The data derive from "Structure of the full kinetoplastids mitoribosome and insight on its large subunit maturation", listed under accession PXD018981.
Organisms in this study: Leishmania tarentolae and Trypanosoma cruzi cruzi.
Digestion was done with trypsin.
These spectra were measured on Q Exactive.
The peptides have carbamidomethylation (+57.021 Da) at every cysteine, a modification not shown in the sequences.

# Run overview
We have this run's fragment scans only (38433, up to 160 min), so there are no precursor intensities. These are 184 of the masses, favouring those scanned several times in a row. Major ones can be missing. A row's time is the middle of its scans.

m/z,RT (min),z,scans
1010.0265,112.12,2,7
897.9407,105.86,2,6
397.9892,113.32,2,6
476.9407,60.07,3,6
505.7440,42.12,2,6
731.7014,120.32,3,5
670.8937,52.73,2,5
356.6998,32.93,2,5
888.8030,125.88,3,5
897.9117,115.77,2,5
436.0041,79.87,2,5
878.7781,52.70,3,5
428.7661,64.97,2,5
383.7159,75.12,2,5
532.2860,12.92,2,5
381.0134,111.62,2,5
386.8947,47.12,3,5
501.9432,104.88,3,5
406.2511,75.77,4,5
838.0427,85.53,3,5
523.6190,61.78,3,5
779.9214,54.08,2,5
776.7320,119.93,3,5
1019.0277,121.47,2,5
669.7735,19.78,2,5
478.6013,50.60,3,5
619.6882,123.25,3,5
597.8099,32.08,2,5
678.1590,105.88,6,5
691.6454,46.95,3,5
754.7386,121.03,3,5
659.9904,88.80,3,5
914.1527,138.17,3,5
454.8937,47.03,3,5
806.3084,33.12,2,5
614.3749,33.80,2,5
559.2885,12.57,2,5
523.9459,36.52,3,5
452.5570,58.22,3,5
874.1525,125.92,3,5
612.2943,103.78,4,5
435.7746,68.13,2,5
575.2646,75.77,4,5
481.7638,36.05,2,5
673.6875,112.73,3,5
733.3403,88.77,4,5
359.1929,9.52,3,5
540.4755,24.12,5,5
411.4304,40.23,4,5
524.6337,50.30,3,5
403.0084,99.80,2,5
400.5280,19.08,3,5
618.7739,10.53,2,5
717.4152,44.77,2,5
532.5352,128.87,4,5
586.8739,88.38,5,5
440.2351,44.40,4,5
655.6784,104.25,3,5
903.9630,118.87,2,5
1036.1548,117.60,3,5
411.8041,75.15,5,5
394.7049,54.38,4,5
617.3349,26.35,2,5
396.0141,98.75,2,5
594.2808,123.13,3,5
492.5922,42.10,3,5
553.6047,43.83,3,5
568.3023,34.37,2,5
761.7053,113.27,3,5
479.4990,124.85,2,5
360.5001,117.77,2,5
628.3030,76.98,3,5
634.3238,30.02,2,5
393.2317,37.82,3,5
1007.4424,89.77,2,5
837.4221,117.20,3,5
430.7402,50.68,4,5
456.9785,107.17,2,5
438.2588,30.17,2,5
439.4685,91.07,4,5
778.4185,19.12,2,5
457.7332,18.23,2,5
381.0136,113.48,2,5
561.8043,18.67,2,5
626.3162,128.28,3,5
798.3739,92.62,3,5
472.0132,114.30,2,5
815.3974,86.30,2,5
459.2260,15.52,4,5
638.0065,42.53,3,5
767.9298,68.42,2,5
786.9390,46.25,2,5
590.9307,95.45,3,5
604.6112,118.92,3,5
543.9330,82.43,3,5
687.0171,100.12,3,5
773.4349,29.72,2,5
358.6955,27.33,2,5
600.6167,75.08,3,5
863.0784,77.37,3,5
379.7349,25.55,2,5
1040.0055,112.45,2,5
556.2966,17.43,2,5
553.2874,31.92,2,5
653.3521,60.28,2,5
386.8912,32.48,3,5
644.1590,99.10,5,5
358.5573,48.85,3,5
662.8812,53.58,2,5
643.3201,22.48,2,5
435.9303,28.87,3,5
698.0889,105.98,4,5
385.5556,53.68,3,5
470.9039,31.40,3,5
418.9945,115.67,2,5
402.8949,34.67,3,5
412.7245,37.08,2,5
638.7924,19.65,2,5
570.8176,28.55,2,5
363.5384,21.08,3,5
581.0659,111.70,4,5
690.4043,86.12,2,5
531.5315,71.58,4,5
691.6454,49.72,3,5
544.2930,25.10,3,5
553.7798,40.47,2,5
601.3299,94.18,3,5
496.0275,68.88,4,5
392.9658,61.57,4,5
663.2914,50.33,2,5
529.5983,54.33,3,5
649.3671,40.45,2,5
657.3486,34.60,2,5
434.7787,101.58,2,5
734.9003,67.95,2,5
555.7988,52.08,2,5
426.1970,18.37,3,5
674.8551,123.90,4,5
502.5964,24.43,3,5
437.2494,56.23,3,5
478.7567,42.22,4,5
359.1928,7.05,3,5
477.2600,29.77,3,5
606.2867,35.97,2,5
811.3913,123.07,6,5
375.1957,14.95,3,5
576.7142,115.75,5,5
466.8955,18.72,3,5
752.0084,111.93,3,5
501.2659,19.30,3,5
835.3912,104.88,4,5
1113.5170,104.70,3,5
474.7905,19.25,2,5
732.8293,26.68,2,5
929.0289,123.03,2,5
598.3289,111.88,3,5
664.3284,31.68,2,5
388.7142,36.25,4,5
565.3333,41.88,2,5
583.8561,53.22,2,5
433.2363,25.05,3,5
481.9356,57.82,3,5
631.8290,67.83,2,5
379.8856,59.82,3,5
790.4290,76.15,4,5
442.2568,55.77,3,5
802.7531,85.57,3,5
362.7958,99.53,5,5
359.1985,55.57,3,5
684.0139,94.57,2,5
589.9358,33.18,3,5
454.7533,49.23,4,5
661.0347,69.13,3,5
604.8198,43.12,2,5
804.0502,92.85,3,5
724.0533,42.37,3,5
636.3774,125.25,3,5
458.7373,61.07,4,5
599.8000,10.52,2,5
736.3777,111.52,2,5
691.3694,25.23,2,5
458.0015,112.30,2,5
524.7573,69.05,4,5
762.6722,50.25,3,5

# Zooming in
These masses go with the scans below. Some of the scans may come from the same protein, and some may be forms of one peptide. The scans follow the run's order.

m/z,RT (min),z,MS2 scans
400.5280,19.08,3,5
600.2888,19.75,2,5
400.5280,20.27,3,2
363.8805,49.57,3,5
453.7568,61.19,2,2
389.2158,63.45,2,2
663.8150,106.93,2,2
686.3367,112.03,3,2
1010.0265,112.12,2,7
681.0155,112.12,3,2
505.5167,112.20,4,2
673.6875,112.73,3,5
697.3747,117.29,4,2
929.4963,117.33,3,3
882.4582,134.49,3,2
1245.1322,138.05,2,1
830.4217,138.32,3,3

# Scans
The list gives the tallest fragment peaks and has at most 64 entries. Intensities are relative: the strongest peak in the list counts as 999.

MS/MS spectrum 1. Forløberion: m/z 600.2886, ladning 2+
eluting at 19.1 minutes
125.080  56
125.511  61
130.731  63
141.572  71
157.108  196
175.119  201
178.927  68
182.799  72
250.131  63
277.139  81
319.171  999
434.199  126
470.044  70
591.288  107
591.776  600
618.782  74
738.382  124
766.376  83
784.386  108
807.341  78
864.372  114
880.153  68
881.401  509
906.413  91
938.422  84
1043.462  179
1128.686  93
Candidates: {"RHVGMNAN[Deamidated]GSR": "confident"}
Protein: Uncharacterized protein (C3747_136g108, A0A2V2W9E3, Trypanosoma cruzi)
Peak identities:
m/z 157.108: y1-H2O
m/z 175.119: y1
m/z 277.139: b2-NH3
m/z 319.171: y3
m/z 434.199: y4
m/z 591.288: precursor-H2O++
m/z 591.776: precursor-NH3++
m/z 738.382: a7
m/z 766.376: b7
m/z 807.341: y8
m/z 864.372: b8-NH3
m/z 881.401: b8
m/z 906.413: y9
m/z 938.422: b9
m/z 1043.462: y10

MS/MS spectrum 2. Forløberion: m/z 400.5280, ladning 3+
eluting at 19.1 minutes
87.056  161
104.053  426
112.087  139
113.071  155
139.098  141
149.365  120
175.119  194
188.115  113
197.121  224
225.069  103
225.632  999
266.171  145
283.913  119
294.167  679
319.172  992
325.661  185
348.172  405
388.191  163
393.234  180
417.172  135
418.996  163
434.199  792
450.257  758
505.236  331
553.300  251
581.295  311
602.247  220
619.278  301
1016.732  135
The same neutral mass as scan 1, in a different charge state and at about the same time. The peaks in common include that scan's y1, y3 and y4.
Candidates: {"RHVGMNAN[Deamidated]GSR": "confident"}
Protein: Uncharacterized protein (C3747_136g108, A0A2V2W9E3, Trypanosoma cruzi)
Peak identities:
m/z 87.056: N immonium
m/z 104.053: M immonium
m/z 112.087: R-NH3 immonium
m/z 175.119: y1
m/z 188.115: b3-H2O++
m/z 197.121: b3++
m/z 225.632: b4++
m/z 266.171: a2
m/z 294.167: b2
m/z 319.172: y3
m/z 348.172: b6++
m/z 393.234: b3
m/z 417.172: y4-NH3
m/z 434.199: y4
m/z 450.257: b4
m/z 505.236: y5
m/z 553.300: a5
m/z 581.295: b5
m/z 602.247: y6-NH3
m/z 619.278: y6

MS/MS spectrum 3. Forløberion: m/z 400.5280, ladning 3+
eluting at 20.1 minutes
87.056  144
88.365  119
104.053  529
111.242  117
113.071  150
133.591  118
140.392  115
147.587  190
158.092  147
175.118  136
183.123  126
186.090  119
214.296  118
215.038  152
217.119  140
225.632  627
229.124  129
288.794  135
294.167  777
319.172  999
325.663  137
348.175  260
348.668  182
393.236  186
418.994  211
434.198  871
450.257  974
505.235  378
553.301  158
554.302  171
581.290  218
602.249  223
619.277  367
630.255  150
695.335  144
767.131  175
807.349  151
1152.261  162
The same precursor as scan 2. Shared peaks include that scan's b4++, b5, b6++, y1, y3, y4, y5 and y6.
Candidates: {"RHVGMNAN[Deamidated]GSR": "confident"}
Protein: Uncharacterized protein (C3747_136g108, A0A2V2W9E3, Trypanosoma cruzi)
Peak identities:
m/z 87.056: N immonium
m/z 104.053: M immonium
m/z 147.587: b2++
m/z 158.092: y1-NH3
m/z 175.118: y1
m/z 217.119: b4-NH3++
m/z 225.632: b4++
m/z 294.167: b2
m/z 319.172: y3
m/z 348.175: b6++
m/z 393.236: b3
m/z 434.198: y4
m/z 450.257: b4
m/z 505.235: y5
m/z 553.301: a5
m/z 581.290: b5
m/z 602.249: y6-NH3
m/z 619.277: y6
m/z 695.335: b6
m/z 807.349: y8

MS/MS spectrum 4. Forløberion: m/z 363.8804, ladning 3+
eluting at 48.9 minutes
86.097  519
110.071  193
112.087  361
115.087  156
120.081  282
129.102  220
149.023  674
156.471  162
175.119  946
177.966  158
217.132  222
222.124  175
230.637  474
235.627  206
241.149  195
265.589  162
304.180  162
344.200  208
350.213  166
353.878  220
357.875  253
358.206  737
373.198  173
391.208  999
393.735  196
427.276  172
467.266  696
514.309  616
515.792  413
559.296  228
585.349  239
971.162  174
Candidates: {"RFSPASLRR": "confident"}
Protein: Uncharacterized protein (C3747_136g108, A0A2V2W9E3, Trypanosoma cruzi)
Peak identities:
m/z 86.097: L/I immonium
m/z 112.087: R-NH3 immonium
m/z 120.081: F immonium
m/z 175.119: y1
m/z 235.627: b4-H2O++
m/z 304.180: b2
m/z 350.213: y6++
m/z 357.875: precursor-H2O+++
m/z 358.206: precursor-NH3+++
m/z 373.198: b3-H2O
m/z 391.208: b3
m/z 393.735: y7++
m/z 427.276: y3-NH3
m/z 467.266: y8++
m/z 514.309: y4-NH3
m/z 559.296: b5
m/z 585.349: y5-NH3

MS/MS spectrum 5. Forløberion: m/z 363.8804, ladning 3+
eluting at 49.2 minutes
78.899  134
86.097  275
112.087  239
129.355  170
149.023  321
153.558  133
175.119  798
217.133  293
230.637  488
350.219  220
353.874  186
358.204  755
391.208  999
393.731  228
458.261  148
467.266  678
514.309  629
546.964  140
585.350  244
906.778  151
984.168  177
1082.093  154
The same precursor as scan 4 and at about the same time. Shared peaks include scan 4's b3, y1, y6++, y7++ and y8++.
Candidates: {"RFSPASLRR": "confident"}
Protein: Uncharacterized protein (C3747_136g108, A0A2V2W9E3, Trypanosoma cruzi)
Peak identities:
m/z 86.097: L/I immonium
m/z 112.087: R-NH3 immonium
m/z 175.119: y1
m/z 350.219: y6++
m/z 358.204: precursor-NH3+++
m/z 391.208: b3
m/z 393.731: y7++
m/z 458.261: b8++
m/z 467.266: y8++
m/z 514.309: y4-NH3
m/z 585.350: y5-NH3

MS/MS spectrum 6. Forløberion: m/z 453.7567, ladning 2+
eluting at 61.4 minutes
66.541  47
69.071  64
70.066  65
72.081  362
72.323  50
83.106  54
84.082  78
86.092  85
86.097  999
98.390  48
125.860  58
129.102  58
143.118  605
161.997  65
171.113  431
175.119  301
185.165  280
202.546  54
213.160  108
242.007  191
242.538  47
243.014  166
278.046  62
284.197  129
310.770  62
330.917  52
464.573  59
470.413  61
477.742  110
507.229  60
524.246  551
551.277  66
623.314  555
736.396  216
Candidates: {"AVIVAYDR": "likely"}
Protein: Uncharacterized protein (C3747_136g108, A0A2V2W9E3, Trypanosoma cruzi), if the peptide is right
Peak identities:
m/z 72.081: V immonium
m/z 86.097: L/I immonium
m/z 143.118: a2
m/z 171.113: b2
m/z 175.119: y1
m/z 185.165: int(VI-CO)
m/z 213.160: int(VI)
m/z 284.197: b3
m/z 524.246: y4
m/z 623.314: y5
m/z 736.396: y6

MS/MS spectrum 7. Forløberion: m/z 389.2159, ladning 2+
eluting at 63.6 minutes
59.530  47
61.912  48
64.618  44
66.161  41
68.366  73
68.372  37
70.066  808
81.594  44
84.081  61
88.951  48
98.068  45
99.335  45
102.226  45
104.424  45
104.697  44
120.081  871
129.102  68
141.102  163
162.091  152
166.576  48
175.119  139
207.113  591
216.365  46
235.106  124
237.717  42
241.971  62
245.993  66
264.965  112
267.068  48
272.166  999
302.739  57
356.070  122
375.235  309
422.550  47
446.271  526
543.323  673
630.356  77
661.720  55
Candidates: {"FSPASLR": "probable"}
Protein: Uncharacterized protein (C3747_136g108, A0A2V2W9E3, Trypanosoma cruzi)
Peak identities:
m/z 70.066: P immonium
m/z 120.081: F immonium
m/z 175.119: y1
m/z 207.113: a2
m/z 235.106: b2
m/z 272.166: y5++
m/z 375.235: y3
m/z 446.271: y4
m/z 543.323: y5
m/z 630.356: y6

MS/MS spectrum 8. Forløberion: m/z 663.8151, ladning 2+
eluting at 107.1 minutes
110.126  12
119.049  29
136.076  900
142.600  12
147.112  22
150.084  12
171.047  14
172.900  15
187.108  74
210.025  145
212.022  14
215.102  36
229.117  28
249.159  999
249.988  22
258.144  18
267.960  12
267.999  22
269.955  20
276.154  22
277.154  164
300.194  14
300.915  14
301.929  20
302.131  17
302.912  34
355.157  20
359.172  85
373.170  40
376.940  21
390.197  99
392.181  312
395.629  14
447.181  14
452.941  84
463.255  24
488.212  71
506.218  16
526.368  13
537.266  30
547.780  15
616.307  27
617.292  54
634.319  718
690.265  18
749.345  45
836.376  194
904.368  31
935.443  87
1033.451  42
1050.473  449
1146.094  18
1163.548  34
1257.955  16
Candidates: {"YIDVSDPFNEK": "confident"}
Protein: Uncharacterized protein (C3747_136g108, A0A2V2W9E3, Trypanosoma cruzi)
Peak identities:
m/z 136.076: Y immonium
m/z 147.112: y1
m/z 187.108: int(VS)
m/z 215.102: int(DV)
m/z 229.117: int(ID)
m/z 249.159: a2
m/z 258.144: y2-H2O
m/z 276.154: y2
m/z 277.154: b2
m/z 302.131: int(DVS)
m/z 359.172: int(PFN)
m/z 373.170: y3-NH3
m/z 390.197: y3
m/z 392.181: b3
m/z 488.212: int(PFNE)
m/z 537.266: y4
m/z 616.307: y5-H2O
m/z 617.292: y5-NH3
m/z 634.319: y5
m/z 749.345: y6
m/z 836.376: y7
m/z 935.443: y8
m/z 1033.451: b9-H2O
m/z 1050.473: y9
m/z 1163.548: y10

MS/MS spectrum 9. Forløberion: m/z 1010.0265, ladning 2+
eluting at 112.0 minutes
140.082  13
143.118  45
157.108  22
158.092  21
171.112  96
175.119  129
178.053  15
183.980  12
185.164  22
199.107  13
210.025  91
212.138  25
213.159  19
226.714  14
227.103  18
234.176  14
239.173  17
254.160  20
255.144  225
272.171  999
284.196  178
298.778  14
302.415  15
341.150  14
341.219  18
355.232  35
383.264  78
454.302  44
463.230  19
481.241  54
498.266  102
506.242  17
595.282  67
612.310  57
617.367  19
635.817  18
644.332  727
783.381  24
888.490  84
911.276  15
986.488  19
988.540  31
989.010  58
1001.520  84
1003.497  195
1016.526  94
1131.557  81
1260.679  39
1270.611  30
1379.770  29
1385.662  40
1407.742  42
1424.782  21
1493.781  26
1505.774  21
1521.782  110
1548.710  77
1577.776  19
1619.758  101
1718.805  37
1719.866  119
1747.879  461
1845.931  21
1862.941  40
Candidates: {"AVIVAYDRQPFFNPEPR": "confident"}
Protein: Uncharacterized protein (C3747_136g108, A0A2V2W9E3, Trypanosoma cruzi)
Peak identities:
m/z 143.118: a2
m/z 157.108: y1-H2O
m/z 158.092: y1-NH3
m/z 171.112: b2
m/z 175.119: y1
m/z 185.164: int(VI-CO)
m/z 199.107: int(PE-CO)
m/z 213.159: int(VI)
m/z 227.103: int(PE)
m/z 254.160: y2-H2O
m/z 255.144: y2-NH3
m/z 272.171: y2
m/z 284.196: b3
m/z 383.264: b4
m/z 454.302: b5
m/z 481.241: y4-NH3
m/z 498.266: y4
m/z 506.242: int(PFFN)
m/z 595.282: y5-NH3
m/z 612.310: y5
m/z 617.367: b6
m/z 635.817: y10-NH3++
m/z 644.332: y10++
m/z 783.381: y12++
m/z 888.490: b8
m/z 1001.520: precursor-NH3++
m/z 1003.497: y8
m/z 1131.557: y9
m/z 1260.679: b11
m/z 1385.662: y11-NH3
m/z 1407.742: b12
m/z 1493.781: a13
m/z 1521.782: b13
m/z 1548.710: y12-NH3
m/z 1619.758: y13-NH3
m/z 1747.879: b15

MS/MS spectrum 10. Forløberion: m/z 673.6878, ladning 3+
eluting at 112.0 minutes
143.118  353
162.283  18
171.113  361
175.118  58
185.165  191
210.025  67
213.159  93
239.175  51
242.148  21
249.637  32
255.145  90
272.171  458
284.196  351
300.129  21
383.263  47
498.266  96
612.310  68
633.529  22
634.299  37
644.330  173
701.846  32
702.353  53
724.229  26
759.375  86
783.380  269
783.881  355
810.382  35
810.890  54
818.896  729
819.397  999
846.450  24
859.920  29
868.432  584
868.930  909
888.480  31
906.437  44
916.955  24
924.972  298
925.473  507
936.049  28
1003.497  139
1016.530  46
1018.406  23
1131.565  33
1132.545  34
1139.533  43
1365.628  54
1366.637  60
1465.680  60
Same neutral mass as scan 9, in a different charge state and at about the same time. The peaks in common include that scan's y1, y2, y4, y5, y8, y9, y10++ and y12++.
Candidates: {"AVIVAYDRQPFFNPEPR": "confident"}
Protein: Uncharacterized protein (C3747_136g108, A0A2V2W9E3, Trypanosoma cruzi)
Peak identities:
m/z 143.118: a2
m/z 171.113: b2
m/z 175.118: y1
m/z 185.165: int(VI-CO)
m/z 213.159: int(VI)
m/z 249.637: y4++
m/z 255.145: y2-NH3
m/z 272.171: y2
m/z 284.196: b3
m/z 383.263: b4
m/z 498.266: y4
m/z 612.310: y5
m/z 644.330: y10++
m/z 701.846: y11++
m/z 702.353: y11++ isotope
m/z 759.375: y6
m/z 783.380: y12++
m/z 783.881: y12++ isotope
m/z 810.382: y13-NH3++
m/z 810.890: y13-NH3++ isotope
m/z 818.896: y13++
m/z 819.397: y13++ isotope
m/z 859.920: y14-NH3++
m/z 868.432: y14++
m/z 868.930: y14++ isotope
m/z 906.437: y7
m/z 924.972: y15++
m/z 925.473: y15++ isotope
m/z 1003.497: y8
m/z 1131.565: y9

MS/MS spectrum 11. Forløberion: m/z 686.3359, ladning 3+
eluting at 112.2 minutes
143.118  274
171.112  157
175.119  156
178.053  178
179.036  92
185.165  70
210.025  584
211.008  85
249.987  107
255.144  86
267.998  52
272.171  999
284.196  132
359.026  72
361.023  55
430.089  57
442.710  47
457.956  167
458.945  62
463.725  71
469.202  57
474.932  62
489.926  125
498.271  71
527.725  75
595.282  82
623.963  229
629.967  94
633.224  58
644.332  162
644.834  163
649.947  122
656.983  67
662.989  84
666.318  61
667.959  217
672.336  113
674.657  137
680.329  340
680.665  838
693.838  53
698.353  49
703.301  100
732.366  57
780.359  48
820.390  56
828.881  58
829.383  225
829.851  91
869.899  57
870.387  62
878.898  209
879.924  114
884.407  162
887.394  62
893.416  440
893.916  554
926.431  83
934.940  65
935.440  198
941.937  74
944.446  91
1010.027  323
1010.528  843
Relative to scan 10, this peptide measures about 37.94 Da heavier. The peaks in common include that scan's b2, b3, y1, y2, y4 and y10++. Shifted by that mass, divided by the ion's charge: scan 10's y14++ to 887.394.
Candidates: {"AVIVAYDRQPFFNPEPR plus a calcium ion in place of two protons (+37.947 Da), site not determined": "probable"}
Protein: Uncharacterized protein (C3747_136g108, A0A2V2W9E3, Trypanosoma cruzi)
Peak identities:
m/z 143.118: a2
m/z 171.112: b2
m/z 175.119: y1
m/z 255.144: y2-NH3
m/z 272.171: y2
m/z 284.196: b3
m/z 463.725: b8++
m/z 498.271: y4
m/z 595.282: y5-NH3
m/z 644.332: y10++
m/z 644.834: y10++ isotope
m/z 680.329: precursor-H2O+++
m/z 680.665: precursor-NH3+++
m/z 780.359: b13++
m/z 820.390: b14-NH3++
m/z 828.881: b14++
m/z 878.898: y14-NH3++
m/z 884.407: b15-H2O++
m/z 887.394: y14++
m/z 893.416: b15++
m/z 893.916: b15++ isotope
m/z 926.431: b8
m/z 934.940: y15-H2O++
m/z 935.440: y15-NH3++
m/z 941.937: b16++

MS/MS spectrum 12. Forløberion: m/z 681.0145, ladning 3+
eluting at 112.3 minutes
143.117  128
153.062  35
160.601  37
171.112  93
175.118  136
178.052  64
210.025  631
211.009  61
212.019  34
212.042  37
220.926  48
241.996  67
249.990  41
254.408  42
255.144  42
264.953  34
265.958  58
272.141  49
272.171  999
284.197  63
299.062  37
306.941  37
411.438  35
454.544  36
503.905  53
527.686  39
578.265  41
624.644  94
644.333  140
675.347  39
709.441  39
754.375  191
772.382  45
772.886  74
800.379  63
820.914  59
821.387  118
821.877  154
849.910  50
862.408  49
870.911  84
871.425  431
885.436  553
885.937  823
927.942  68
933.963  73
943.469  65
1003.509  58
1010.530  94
Against scan 10, this peptide measures about 21.98 Da heavier. Shared peaks include that scan's b2, b3, y1, y2, y8 and y10++.
Candidates: {"AVIVAYDRQPFFNPEPR plus a sodium ion in place of a proton (+21.982 Da), site not determined": "probable"}
Protein: Uncharacterized protein (C3747_136g108, A0A2V2W9E3, Trypanosoma cruzi)
Peak identities:
m/z 143.117: a2
m/z 171.112: b2
m/z 175.118: y1
m/z 255.144: y2-NH3
m/z 272.171: y2
m/z 284.197: b3
m/z 644.333: y10++
m/z 754.375: b7
m/z 772.382: b13++
m/z 772.886: b13++ isotope
m/z 820.914: b14++
m/z 870.911: y14-NH3++
m/z 885.436: b15++
m/z 885.937: b15++ isotope
m/z 933.963: b16++
m/z 1003.509: y8

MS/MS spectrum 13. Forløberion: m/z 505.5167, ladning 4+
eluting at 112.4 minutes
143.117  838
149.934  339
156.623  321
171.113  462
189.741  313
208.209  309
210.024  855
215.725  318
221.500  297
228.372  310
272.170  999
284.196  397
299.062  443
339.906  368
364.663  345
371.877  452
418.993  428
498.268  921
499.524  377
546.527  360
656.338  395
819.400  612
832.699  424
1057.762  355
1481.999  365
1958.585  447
The same neutral mass as scan 9, in a different charge state and at about the same time. The peaks in common include that scan's b2, b3, y2 and y4.
Candidates: {"AVIVAYDRQPFFNPEPR": "probable"}
Protein: Uncharacterized protein (C3747_136g108, A0A2V2W9E3, Trypanosoma cruzi)
Peak identities:
m/z 143.117: a2
m/z 171.113: b2
m/z 272.170: y2
m/z 284.196: b3
m/z 498.268: y4

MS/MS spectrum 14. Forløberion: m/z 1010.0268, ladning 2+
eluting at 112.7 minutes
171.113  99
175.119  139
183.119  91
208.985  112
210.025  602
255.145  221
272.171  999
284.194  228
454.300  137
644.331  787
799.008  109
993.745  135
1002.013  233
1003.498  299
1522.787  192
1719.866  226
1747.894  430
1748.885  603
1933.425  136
The same precursor as scan 9. Shared peaks include scan 9's b2, b3, b5, b15, y1, y2, y8 and y10++.
Candidates: {"AVIVAYDRQPFFNPEPR": "probable"}
Protein: Uncharacterized protein (C3747_136g108, A0A2V2W9E3, Trypanosoma cruzi)
Peak identities:
m/z 171.113: b2
m/z 175.119: y1
m/z 255.145: y2-NH3
m/z 272.171: y2
m/z 284.194: b3
m/z 454.300: b5
m/z 644.331: y10++
m/z 1003.498: y8
m/z 1747.894: b15
m/z 1748.885: b15 isotope

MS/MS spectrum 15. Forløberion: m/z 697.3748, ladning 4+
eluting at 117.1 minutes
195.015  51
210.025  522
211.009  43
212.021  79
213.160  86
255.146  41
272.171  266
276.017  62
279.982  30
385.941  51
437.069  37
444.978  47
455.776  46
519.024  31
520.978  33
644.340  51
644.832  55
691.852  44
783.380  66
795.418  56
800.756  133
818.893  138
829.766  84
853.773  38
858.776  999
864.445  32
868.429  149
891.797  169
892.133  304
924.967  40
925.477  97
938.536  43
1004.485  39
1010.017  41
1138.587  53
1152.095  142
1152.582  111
Relative to scan 10, this peptide measures about 767.43 Da heavier. Recurring here: that scan's y2, y10++, y12++, y13++, y14++ and y15++. Shifted by that mass: that scan's b2 to 938.536 (b9 here).
Candidates: {"IVSSPQRAVIVAYDRQPFFNPEPR": "confident"}
Protein: Uncharacterized protein (C3747_136g108, A0A2V2W9E3, Trypanosoma cruzi)
Peak identities:
m/z 213.160: b2
m/z 255.146: y2-NH3
m/z 272.171: y2
m/z 644.340: y10++
m/z 783.380: y12++
m/z 800.756: y20+++
m/z 818.893: y13++
m/z 829.766: y21+++
m/z 858.776: y22+++
m/z 868.429: y14++
m/z 891.797: y23+++
m/z 892.133: y23+++ isotope
m/z 924.967: y15++
m/z 938.536: b9
m/z 1010.017: y17++
m/z 1152.095: y19++

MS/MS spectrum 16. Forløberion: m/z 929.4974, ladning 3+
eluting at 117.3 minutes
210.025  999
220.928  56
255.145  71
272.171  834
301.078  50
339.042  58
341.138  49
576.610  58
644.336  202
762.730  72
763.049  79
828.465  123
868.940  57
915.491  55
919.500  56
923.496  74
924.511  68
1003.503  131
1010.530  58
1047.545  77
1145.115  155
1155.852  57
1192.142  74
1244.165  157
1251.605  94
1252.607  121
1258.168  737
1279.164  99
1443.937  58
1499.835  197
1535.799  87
Relative to scan 10, the neutral mass is about 767.43 Da heavier. Recurring here: that scan's y2, y8 and y10++.
Candidates: {"IVSSPQRAVIVAYDRQPFFNPEPR": "probable"}
Protein: Uncharacterized protein (C3747_136g108, A0A2V2W9E3, Trypanosoma cruzi)
Peak identities:
m/z 255.145: y2-NH3
m/z 272.171: y2
m/z 644.336: y10++
m/z 828.465: b15++
m/z 923.496: precursor-H2O+++
m/z 1003.503: y8
m/z 1145.115: b20++
m/z 1192.142: y20-NH3++
m/z 1244.165: y21++
m/z 1258.168: b22++
m/z 1279.164: y22-NH3++
m/z 1499.835: b14

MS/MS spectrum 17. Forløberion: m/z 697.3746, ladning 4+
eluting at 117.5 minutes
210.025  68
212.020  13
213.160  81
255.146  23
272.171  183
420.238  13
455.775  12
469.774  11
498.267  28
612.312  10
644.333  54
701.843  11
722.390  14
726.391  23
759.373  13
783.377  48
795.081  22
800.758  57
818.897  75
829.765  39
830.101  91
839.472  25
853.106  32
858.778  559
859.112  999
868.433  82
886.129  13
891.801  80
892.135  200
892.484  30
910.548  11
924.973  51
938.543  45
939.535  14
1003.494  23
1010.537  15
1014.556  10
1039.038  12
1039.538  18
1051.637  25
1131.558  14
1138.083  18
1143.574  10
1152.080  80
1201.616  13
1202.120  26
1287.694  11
Same precursor as scan 15 and at about the same time. Shared peaks include scan 15's y12++, y13++, y14++, y15++, y20+++, y21+++, y22+++ and y23+++.
Candidates: {"IVSSPQRAVIVAYDRQPFFNPEPR": "confident"}
Protein: Uncharacterized protein (C3747_136g108, A0A2V2W9E3, Trypanosoma cruzi)
Peak identities:
m/z 213.160: b2
m/z 255.146: y2-NH3
m/z 272.171: y2
m/z 420.238: b8++
m/z 469.774: b9++
m/z 498.267: y4
m/z 612.312: y5
m/z 644.333: y10++
m/z 701.843: y11++
m/z 759.373: y6
m/z 783.377: y12++
m/z 800.758: y20+++
m/z 818.897: y13++
m/z 829.765: y21+++
m/z 830.101: y21+++ isotope
m/z 839.472: b8
m/z 858.778: y22+++
m/z 859.112: y22+++ isotope
m/z 868.433: y14++
m/z 891.801: y23+++
m/z 892.135: y23+++ isotope
m/z 910.548: a9
m/z 924.973: y15++
m/z 938.543: b9
m/z 1003.494: y8
m/z 1014.556: b18++
m/z 1131.558: y9

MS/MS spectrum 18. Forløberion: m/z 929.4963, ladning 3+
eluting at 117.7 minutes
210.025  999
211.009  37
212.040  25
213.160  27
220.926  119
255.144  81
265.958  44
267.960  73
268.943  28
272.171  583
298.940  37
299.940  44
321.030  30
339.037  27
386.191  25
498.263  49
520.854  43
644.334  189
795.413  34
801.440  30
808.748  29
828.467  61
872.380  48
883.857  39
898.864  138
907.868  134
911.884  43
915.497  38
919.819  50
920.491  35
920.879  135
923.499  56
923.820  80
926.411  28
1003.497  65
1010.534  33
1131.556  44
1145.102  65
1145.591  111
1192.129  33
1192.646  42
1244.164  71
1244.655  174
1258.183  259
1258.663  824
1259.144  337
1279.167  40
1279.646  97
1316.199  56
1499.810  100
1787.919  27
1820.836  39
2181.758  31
Same neutral mass as scan 17, at another charge and at about the same time. The peaks in common include that scan's b2, y2, y4, y8, y9 and y10++.
Candidates: {"IVSSPQRAVIVAYDRQPFFNPEPR": "probable"}
Protein: Uncharacterized protein (C3747_136g108, A0A2V2W9E3, Trypanosoma cruzi)
Peak identities:
m/z 213.160: b2
m/z 255.144: y2-NH3
m/z 272.171: y2
m/z 498.263: y4
m/z 644.334: y10++
m/z 828.467: b15++
m/z 923.499: precursor-H2O+++
m/z 923.820: precursor-NH3+++
m/z 1003.497: y8
m/z 1131.556: y9
m/z 1145.102: b20++
m/z 1192.129: y20-NH3++
m/z 1244.164: y21++
m/z 1258.183: b22++
m/z 1279.167: y22-NH3++
m/z 1499.810: b14

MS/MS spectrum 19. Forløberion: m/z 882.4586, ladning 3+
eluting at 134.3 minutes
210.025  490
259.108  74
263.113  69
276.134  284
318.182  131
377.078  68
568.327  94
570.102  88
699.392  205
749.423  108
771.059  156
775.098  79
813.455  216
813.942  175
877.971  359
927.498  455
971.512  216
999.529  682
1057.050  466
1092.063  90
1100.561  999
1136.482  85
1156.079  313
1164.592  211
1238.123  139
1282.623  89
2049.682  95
Candidates: {"VAFQSDGSVEEVPLANIMIWQRR": "probable"}
Protein: Uncharacterized protein (C3747_136g108, A0A2V2W9E3, Trypanosoma cruzi)
Peak identities:
m/z 276.134: int(FQ)
m/z 318.182: b3
m/z 699.392: y11++
m/z 813.455: y13++
m/z 877.971: y14++
m/z 927.498: y15++
m/z 999.529: y17++
m/z 1057.050: y18++
m/z 1092.063: y19-NH3++
m/z 1100.561: y19++
m/z 1156.079: y20-NH3++
m/z 1164.592: y20++
m/z 1238.123: y21++

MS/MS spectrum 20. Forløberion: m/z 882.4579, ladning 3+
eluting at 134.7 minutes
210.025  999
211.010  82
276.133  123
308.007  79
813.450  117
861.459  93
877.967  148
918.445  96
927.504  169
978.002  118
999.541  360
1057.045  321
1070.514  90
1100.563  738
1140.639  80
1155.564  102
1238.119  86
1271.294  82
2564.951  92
Same precursor as scan 19 and at about the same time. The peaks in common include that scan's y13++, y14++, y15++, y17++, y18++, y19++ and y21++.
Candidates: {"VAFQSDGSVEEVPLANIMIWQRR": "probable"}
Protein: Uncharacterized protein (C3747_136g108, A0A2V2W9E3, Trypanosoma cruzi)
Peak identities:
m/z 276.133: int(FQ)
m/z 813.450: y13++
m/z 877.967: y14++
m/z 927.504: y15++
m/z 999.541: y17++
m/z 1057.045: y18++
m/z 1100.563: y19++
m/z 1238.119: y21++

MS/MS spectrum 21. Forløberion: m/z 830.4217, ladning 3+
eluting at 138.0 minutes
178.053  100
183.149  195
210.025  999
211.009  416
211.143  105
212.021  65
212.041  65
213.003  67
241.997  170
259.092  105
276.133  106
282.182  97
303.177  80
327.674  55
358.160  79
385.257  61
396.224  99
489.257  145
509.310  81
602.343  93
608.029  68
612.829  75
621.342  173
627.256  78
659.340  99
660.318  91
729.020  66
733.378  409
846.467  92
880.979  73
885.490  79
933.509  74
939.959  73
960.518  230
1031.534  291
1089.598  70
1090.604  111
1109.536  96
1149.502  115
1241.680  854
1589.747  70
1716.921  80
Candidates: {"VAFQSDGSVEEVPLANIMIWQR": "probable"}
Protein: Uncharacterized protein (C3747_136g108, A0A2V2W9E3, Trypanosoma cruzi)
Peak identities:
m/z 282.182: int(PLA)
m/z 303.177: y2
m/z 358.160: int(VEE)
m/z 396.224: int(PLAN)
m/z 489.257: y3
m/z 509.310: int(PLANI)
m/z 602.343: y4
m/z 612.829: y10-NH3++
m/z 621.342: y10++
m/z 733.378: y5
m/z 846.467: y6
m/z 960.518: y7
m/z 1031.534: y8
m/z 1149.502: b11
m/z 1241.680: y10

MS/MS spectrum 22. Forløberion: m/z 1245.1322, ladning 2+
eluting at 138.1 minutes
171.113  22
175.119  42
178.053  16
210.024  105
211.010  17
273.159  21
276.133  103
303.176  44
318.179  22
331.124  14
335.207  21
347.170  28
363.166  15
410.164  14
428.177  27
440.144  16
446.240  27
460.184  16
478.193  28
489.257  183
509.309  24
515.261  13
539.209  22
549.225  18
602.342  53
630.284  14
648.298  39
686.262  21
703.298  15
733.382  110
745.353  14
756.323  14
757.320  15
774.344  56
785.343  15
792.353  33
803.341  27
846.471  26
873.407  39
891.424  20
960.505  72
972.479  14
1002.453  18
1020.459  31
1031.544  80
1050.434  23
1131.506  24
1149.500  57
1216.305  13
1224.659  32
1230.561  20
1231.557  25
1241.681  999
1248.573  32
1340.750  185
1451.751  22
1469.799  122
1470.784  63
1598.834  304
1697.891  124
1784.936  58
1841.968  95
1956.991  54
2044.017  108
The same neutral mass as scan 21, at another charge and at about the same time. Shared peaks include scan 21's y2, y3, y4, y5, y6, y7, y8 and y10.
Candidates: {"VAFQSDGSVEEVPLANIMIWQR": "confident"}
Protein: Uncharacterized protein (C3747_136g108, A0A2V2W9E3, Trypanosoma cruzi)
Peak identities:
m/z 171.113: b2
m/z 175.119: y1
m/z 276.133: int(FQ)
m/z 303.176: y2
m/z 318.179: b3
m/z 331.124: int(QSD)
m/z 347.170: int(AFQ)
m/z 363.166: int(FQS)
m/z 446.240: b4
m/z 478.193: int(FQSD)
m/z 489.257: y3
m/z 509.309: int(PLANI)
m/z 515.261: b5-H2O
m/z 602.342: y4
m/z 630.284: b6-H2O
m/z 648.298: b6
m/z 733.382: y5
m/z 774.344: b8-H2O
m/z 792.353: b8
m/z 846.471: y6
m/z 873.407: b9-H2O
m/z 891.424: b9
m/z 960.505: y7
m/z 1002.453: b10-H2O
m/z 1020.459: b10
m/z 1031.544: y8
m/z 1131.506: b11-H2O
m/z 1149.500: b11
m/z 1224.659: y10-NH3
m/z 1230.561: b12-H2O
m/z 1231.557: b12-NH3
m/z 1241.681: y10
m/z 1248.573: b12
m/z 1340.750: y11
m/z 1469.799: y12
m/z 1598.834: y13
m/z 1697.891: y14
m/z 1784.936: y15
m/z 1841.968: y16
m/z 1956.991: y17
m/z 2044.017: y18

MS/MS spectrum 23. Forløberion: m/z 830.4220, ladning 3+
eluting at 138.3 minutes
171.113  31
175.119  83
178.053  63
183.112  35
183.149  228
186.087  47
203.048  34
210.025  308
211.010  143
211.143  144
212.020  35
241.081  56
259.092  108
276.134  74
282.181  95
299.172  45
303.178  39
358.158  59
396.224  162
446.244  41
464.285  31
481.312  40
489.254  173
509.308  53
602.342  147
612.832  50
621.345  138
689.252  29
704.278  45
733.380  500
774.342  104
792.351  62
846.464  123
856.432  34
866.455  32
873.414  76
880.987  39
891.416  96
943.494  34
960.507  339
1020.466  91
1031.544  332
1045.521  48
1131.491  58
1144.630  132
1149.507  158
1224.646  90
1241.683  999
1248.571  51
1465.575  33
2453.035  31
The same precursor as scan 21 and at about the same time. Shared peaks include scan 21's y3, y4, y5, y6, y7, y8, y10 and y10++.
Candidates: {"VAFQSDGSVEEVPLANIMIWQR": "confident"}
Protein: Uncharacterized protein (C3747_136g108, A0A2V2W9E3, Trypanosoma cruzi)
Peak identities:
m/z 171.113: b2
m/z 175.119: y1
m/z 183.149: int(PL-CO)
m/z 186.087: int(AN)
m/z 211.143: int(PL)
m/z 241.081: int(EE-H2O)
m/z 259.092: int(EE)
m/z 276.134: int(FQ)
m/z 282.181: int(PLA)
m/z 299.172: int(LAN)
m/z 303.178: y2
m/z 358.158: int(VEE)
m/z 396.224: int(PLAN)
m/z 446.244: b4
m/z 489.254: y3
m/z 509.308: int(PLANI)
m/z 602.342: y4
m/z 612.832: y10-NH3++
m/z 621.345: y10++
m/z 733.380: y5
m/z 774.342: b8-H2O
m/z 792.351: b8
m/z 846.464: y6
m/z 873.414: b9-H2O
m/z 891.416: b9
m/z 960.507: y7
m/z 1020.466: b10
m/z 1031.544: y8
m/z 1131.491: b11-H2O
m/z 1144.630: y9
m/z 1149.507: b11
m/z 1224.646: y10-NH3
m/z 1241.683: y10
m/z 1248.571: b12

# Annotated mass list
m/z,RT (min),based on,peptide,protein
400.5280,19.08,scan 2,RHVGMNAN[Deamidated]GSR,Uncharacterized protein (A0A2V2W9E3)
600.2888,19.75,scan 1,RHVGMNAN[Deamidated]GSR,Uncharacterized protein (A0A2V2W9E3)
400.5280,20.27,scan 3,RHVGMNAN[Deamidated]GSR,Uncharacterized protein (A0A2V2W9E3)
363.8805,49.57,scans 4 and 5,RFSPASLRR,Uncharacterized protein (A0A2V2W9E3)
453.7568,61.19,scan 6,AVIVAYDR (uncertain),"Uncharacterized protein (A0A2V2W9E3), if the peptide is right"
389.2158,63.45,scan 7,FSPASLR,Uncharacterized protein (A0A2V2W9E3)
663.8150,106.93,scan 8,YIDVSDPFNEK,Uncharacterized protein (A0A2V2W9E3)
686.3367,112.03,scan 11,AVIVAYDRQPFFNPEPR with a calcium ion in place of two protons (+37.947 Da) (unlocalised),Uncharacterized protein (A0A2V2W9E3)
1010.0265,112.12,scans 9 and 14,AVIVAYDRQPFFNPEPR,Uncharacterized protein (A0A2V2W9E3)
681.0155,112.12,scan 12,AVIVAYDRQPFFNPEPR with a sodium ion in place of a proton (+21.982 Da); the site is not settled,Uncharacterized protein (A0A2V2W9E3)
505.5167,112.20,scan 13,AVIVAYDRQPFFNPEPR,Uncharacterized protein (A0A2V2W9E3)
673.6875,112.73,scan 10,AVIVAYDRQPFFNPEPR,Uncharacterized protein (A0A2V2W9E3)
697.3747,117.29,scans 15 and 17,IVSSPQRAVIVAYDRQPFFNPEPR,Uncharacterized protein (A0A2V2W9E3)
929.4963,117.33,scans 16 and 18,IVSSPQRAVIVAYDRQPFFNPEPR,Uncharacterized protein (A0A2V2W9E3)
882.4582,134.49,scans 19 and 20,VAFQSDGSVEEVPLANIMIWQRR,Uncharacterized protein (A0A2V2W9E3)
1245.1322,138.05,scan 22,VAFQSDGSVEEVPLANIMIWQR,Uncharacterized protein (A0A2V2W9E3)
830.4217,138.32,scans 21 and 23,VAFQSDGSVEEVPLANIMIWQR,Uncharacterized protein (A0A2V2W9E3)

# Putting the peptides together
- Scans 1, 2, 3, 4, 5, 7, 8, 9, 10, 11, 12, 13, 14, 15, 16, 17, 18, 19, 20, 21, 22 and 23: 8 peptides of Uncharacterized protein (C3747_136g108, A0A2V2W9E3, Trypanosoma cruzi). These scans cover residues 876-910, 914-936 and 950-969 of its 1175 residues. Scan 6 may belong here too.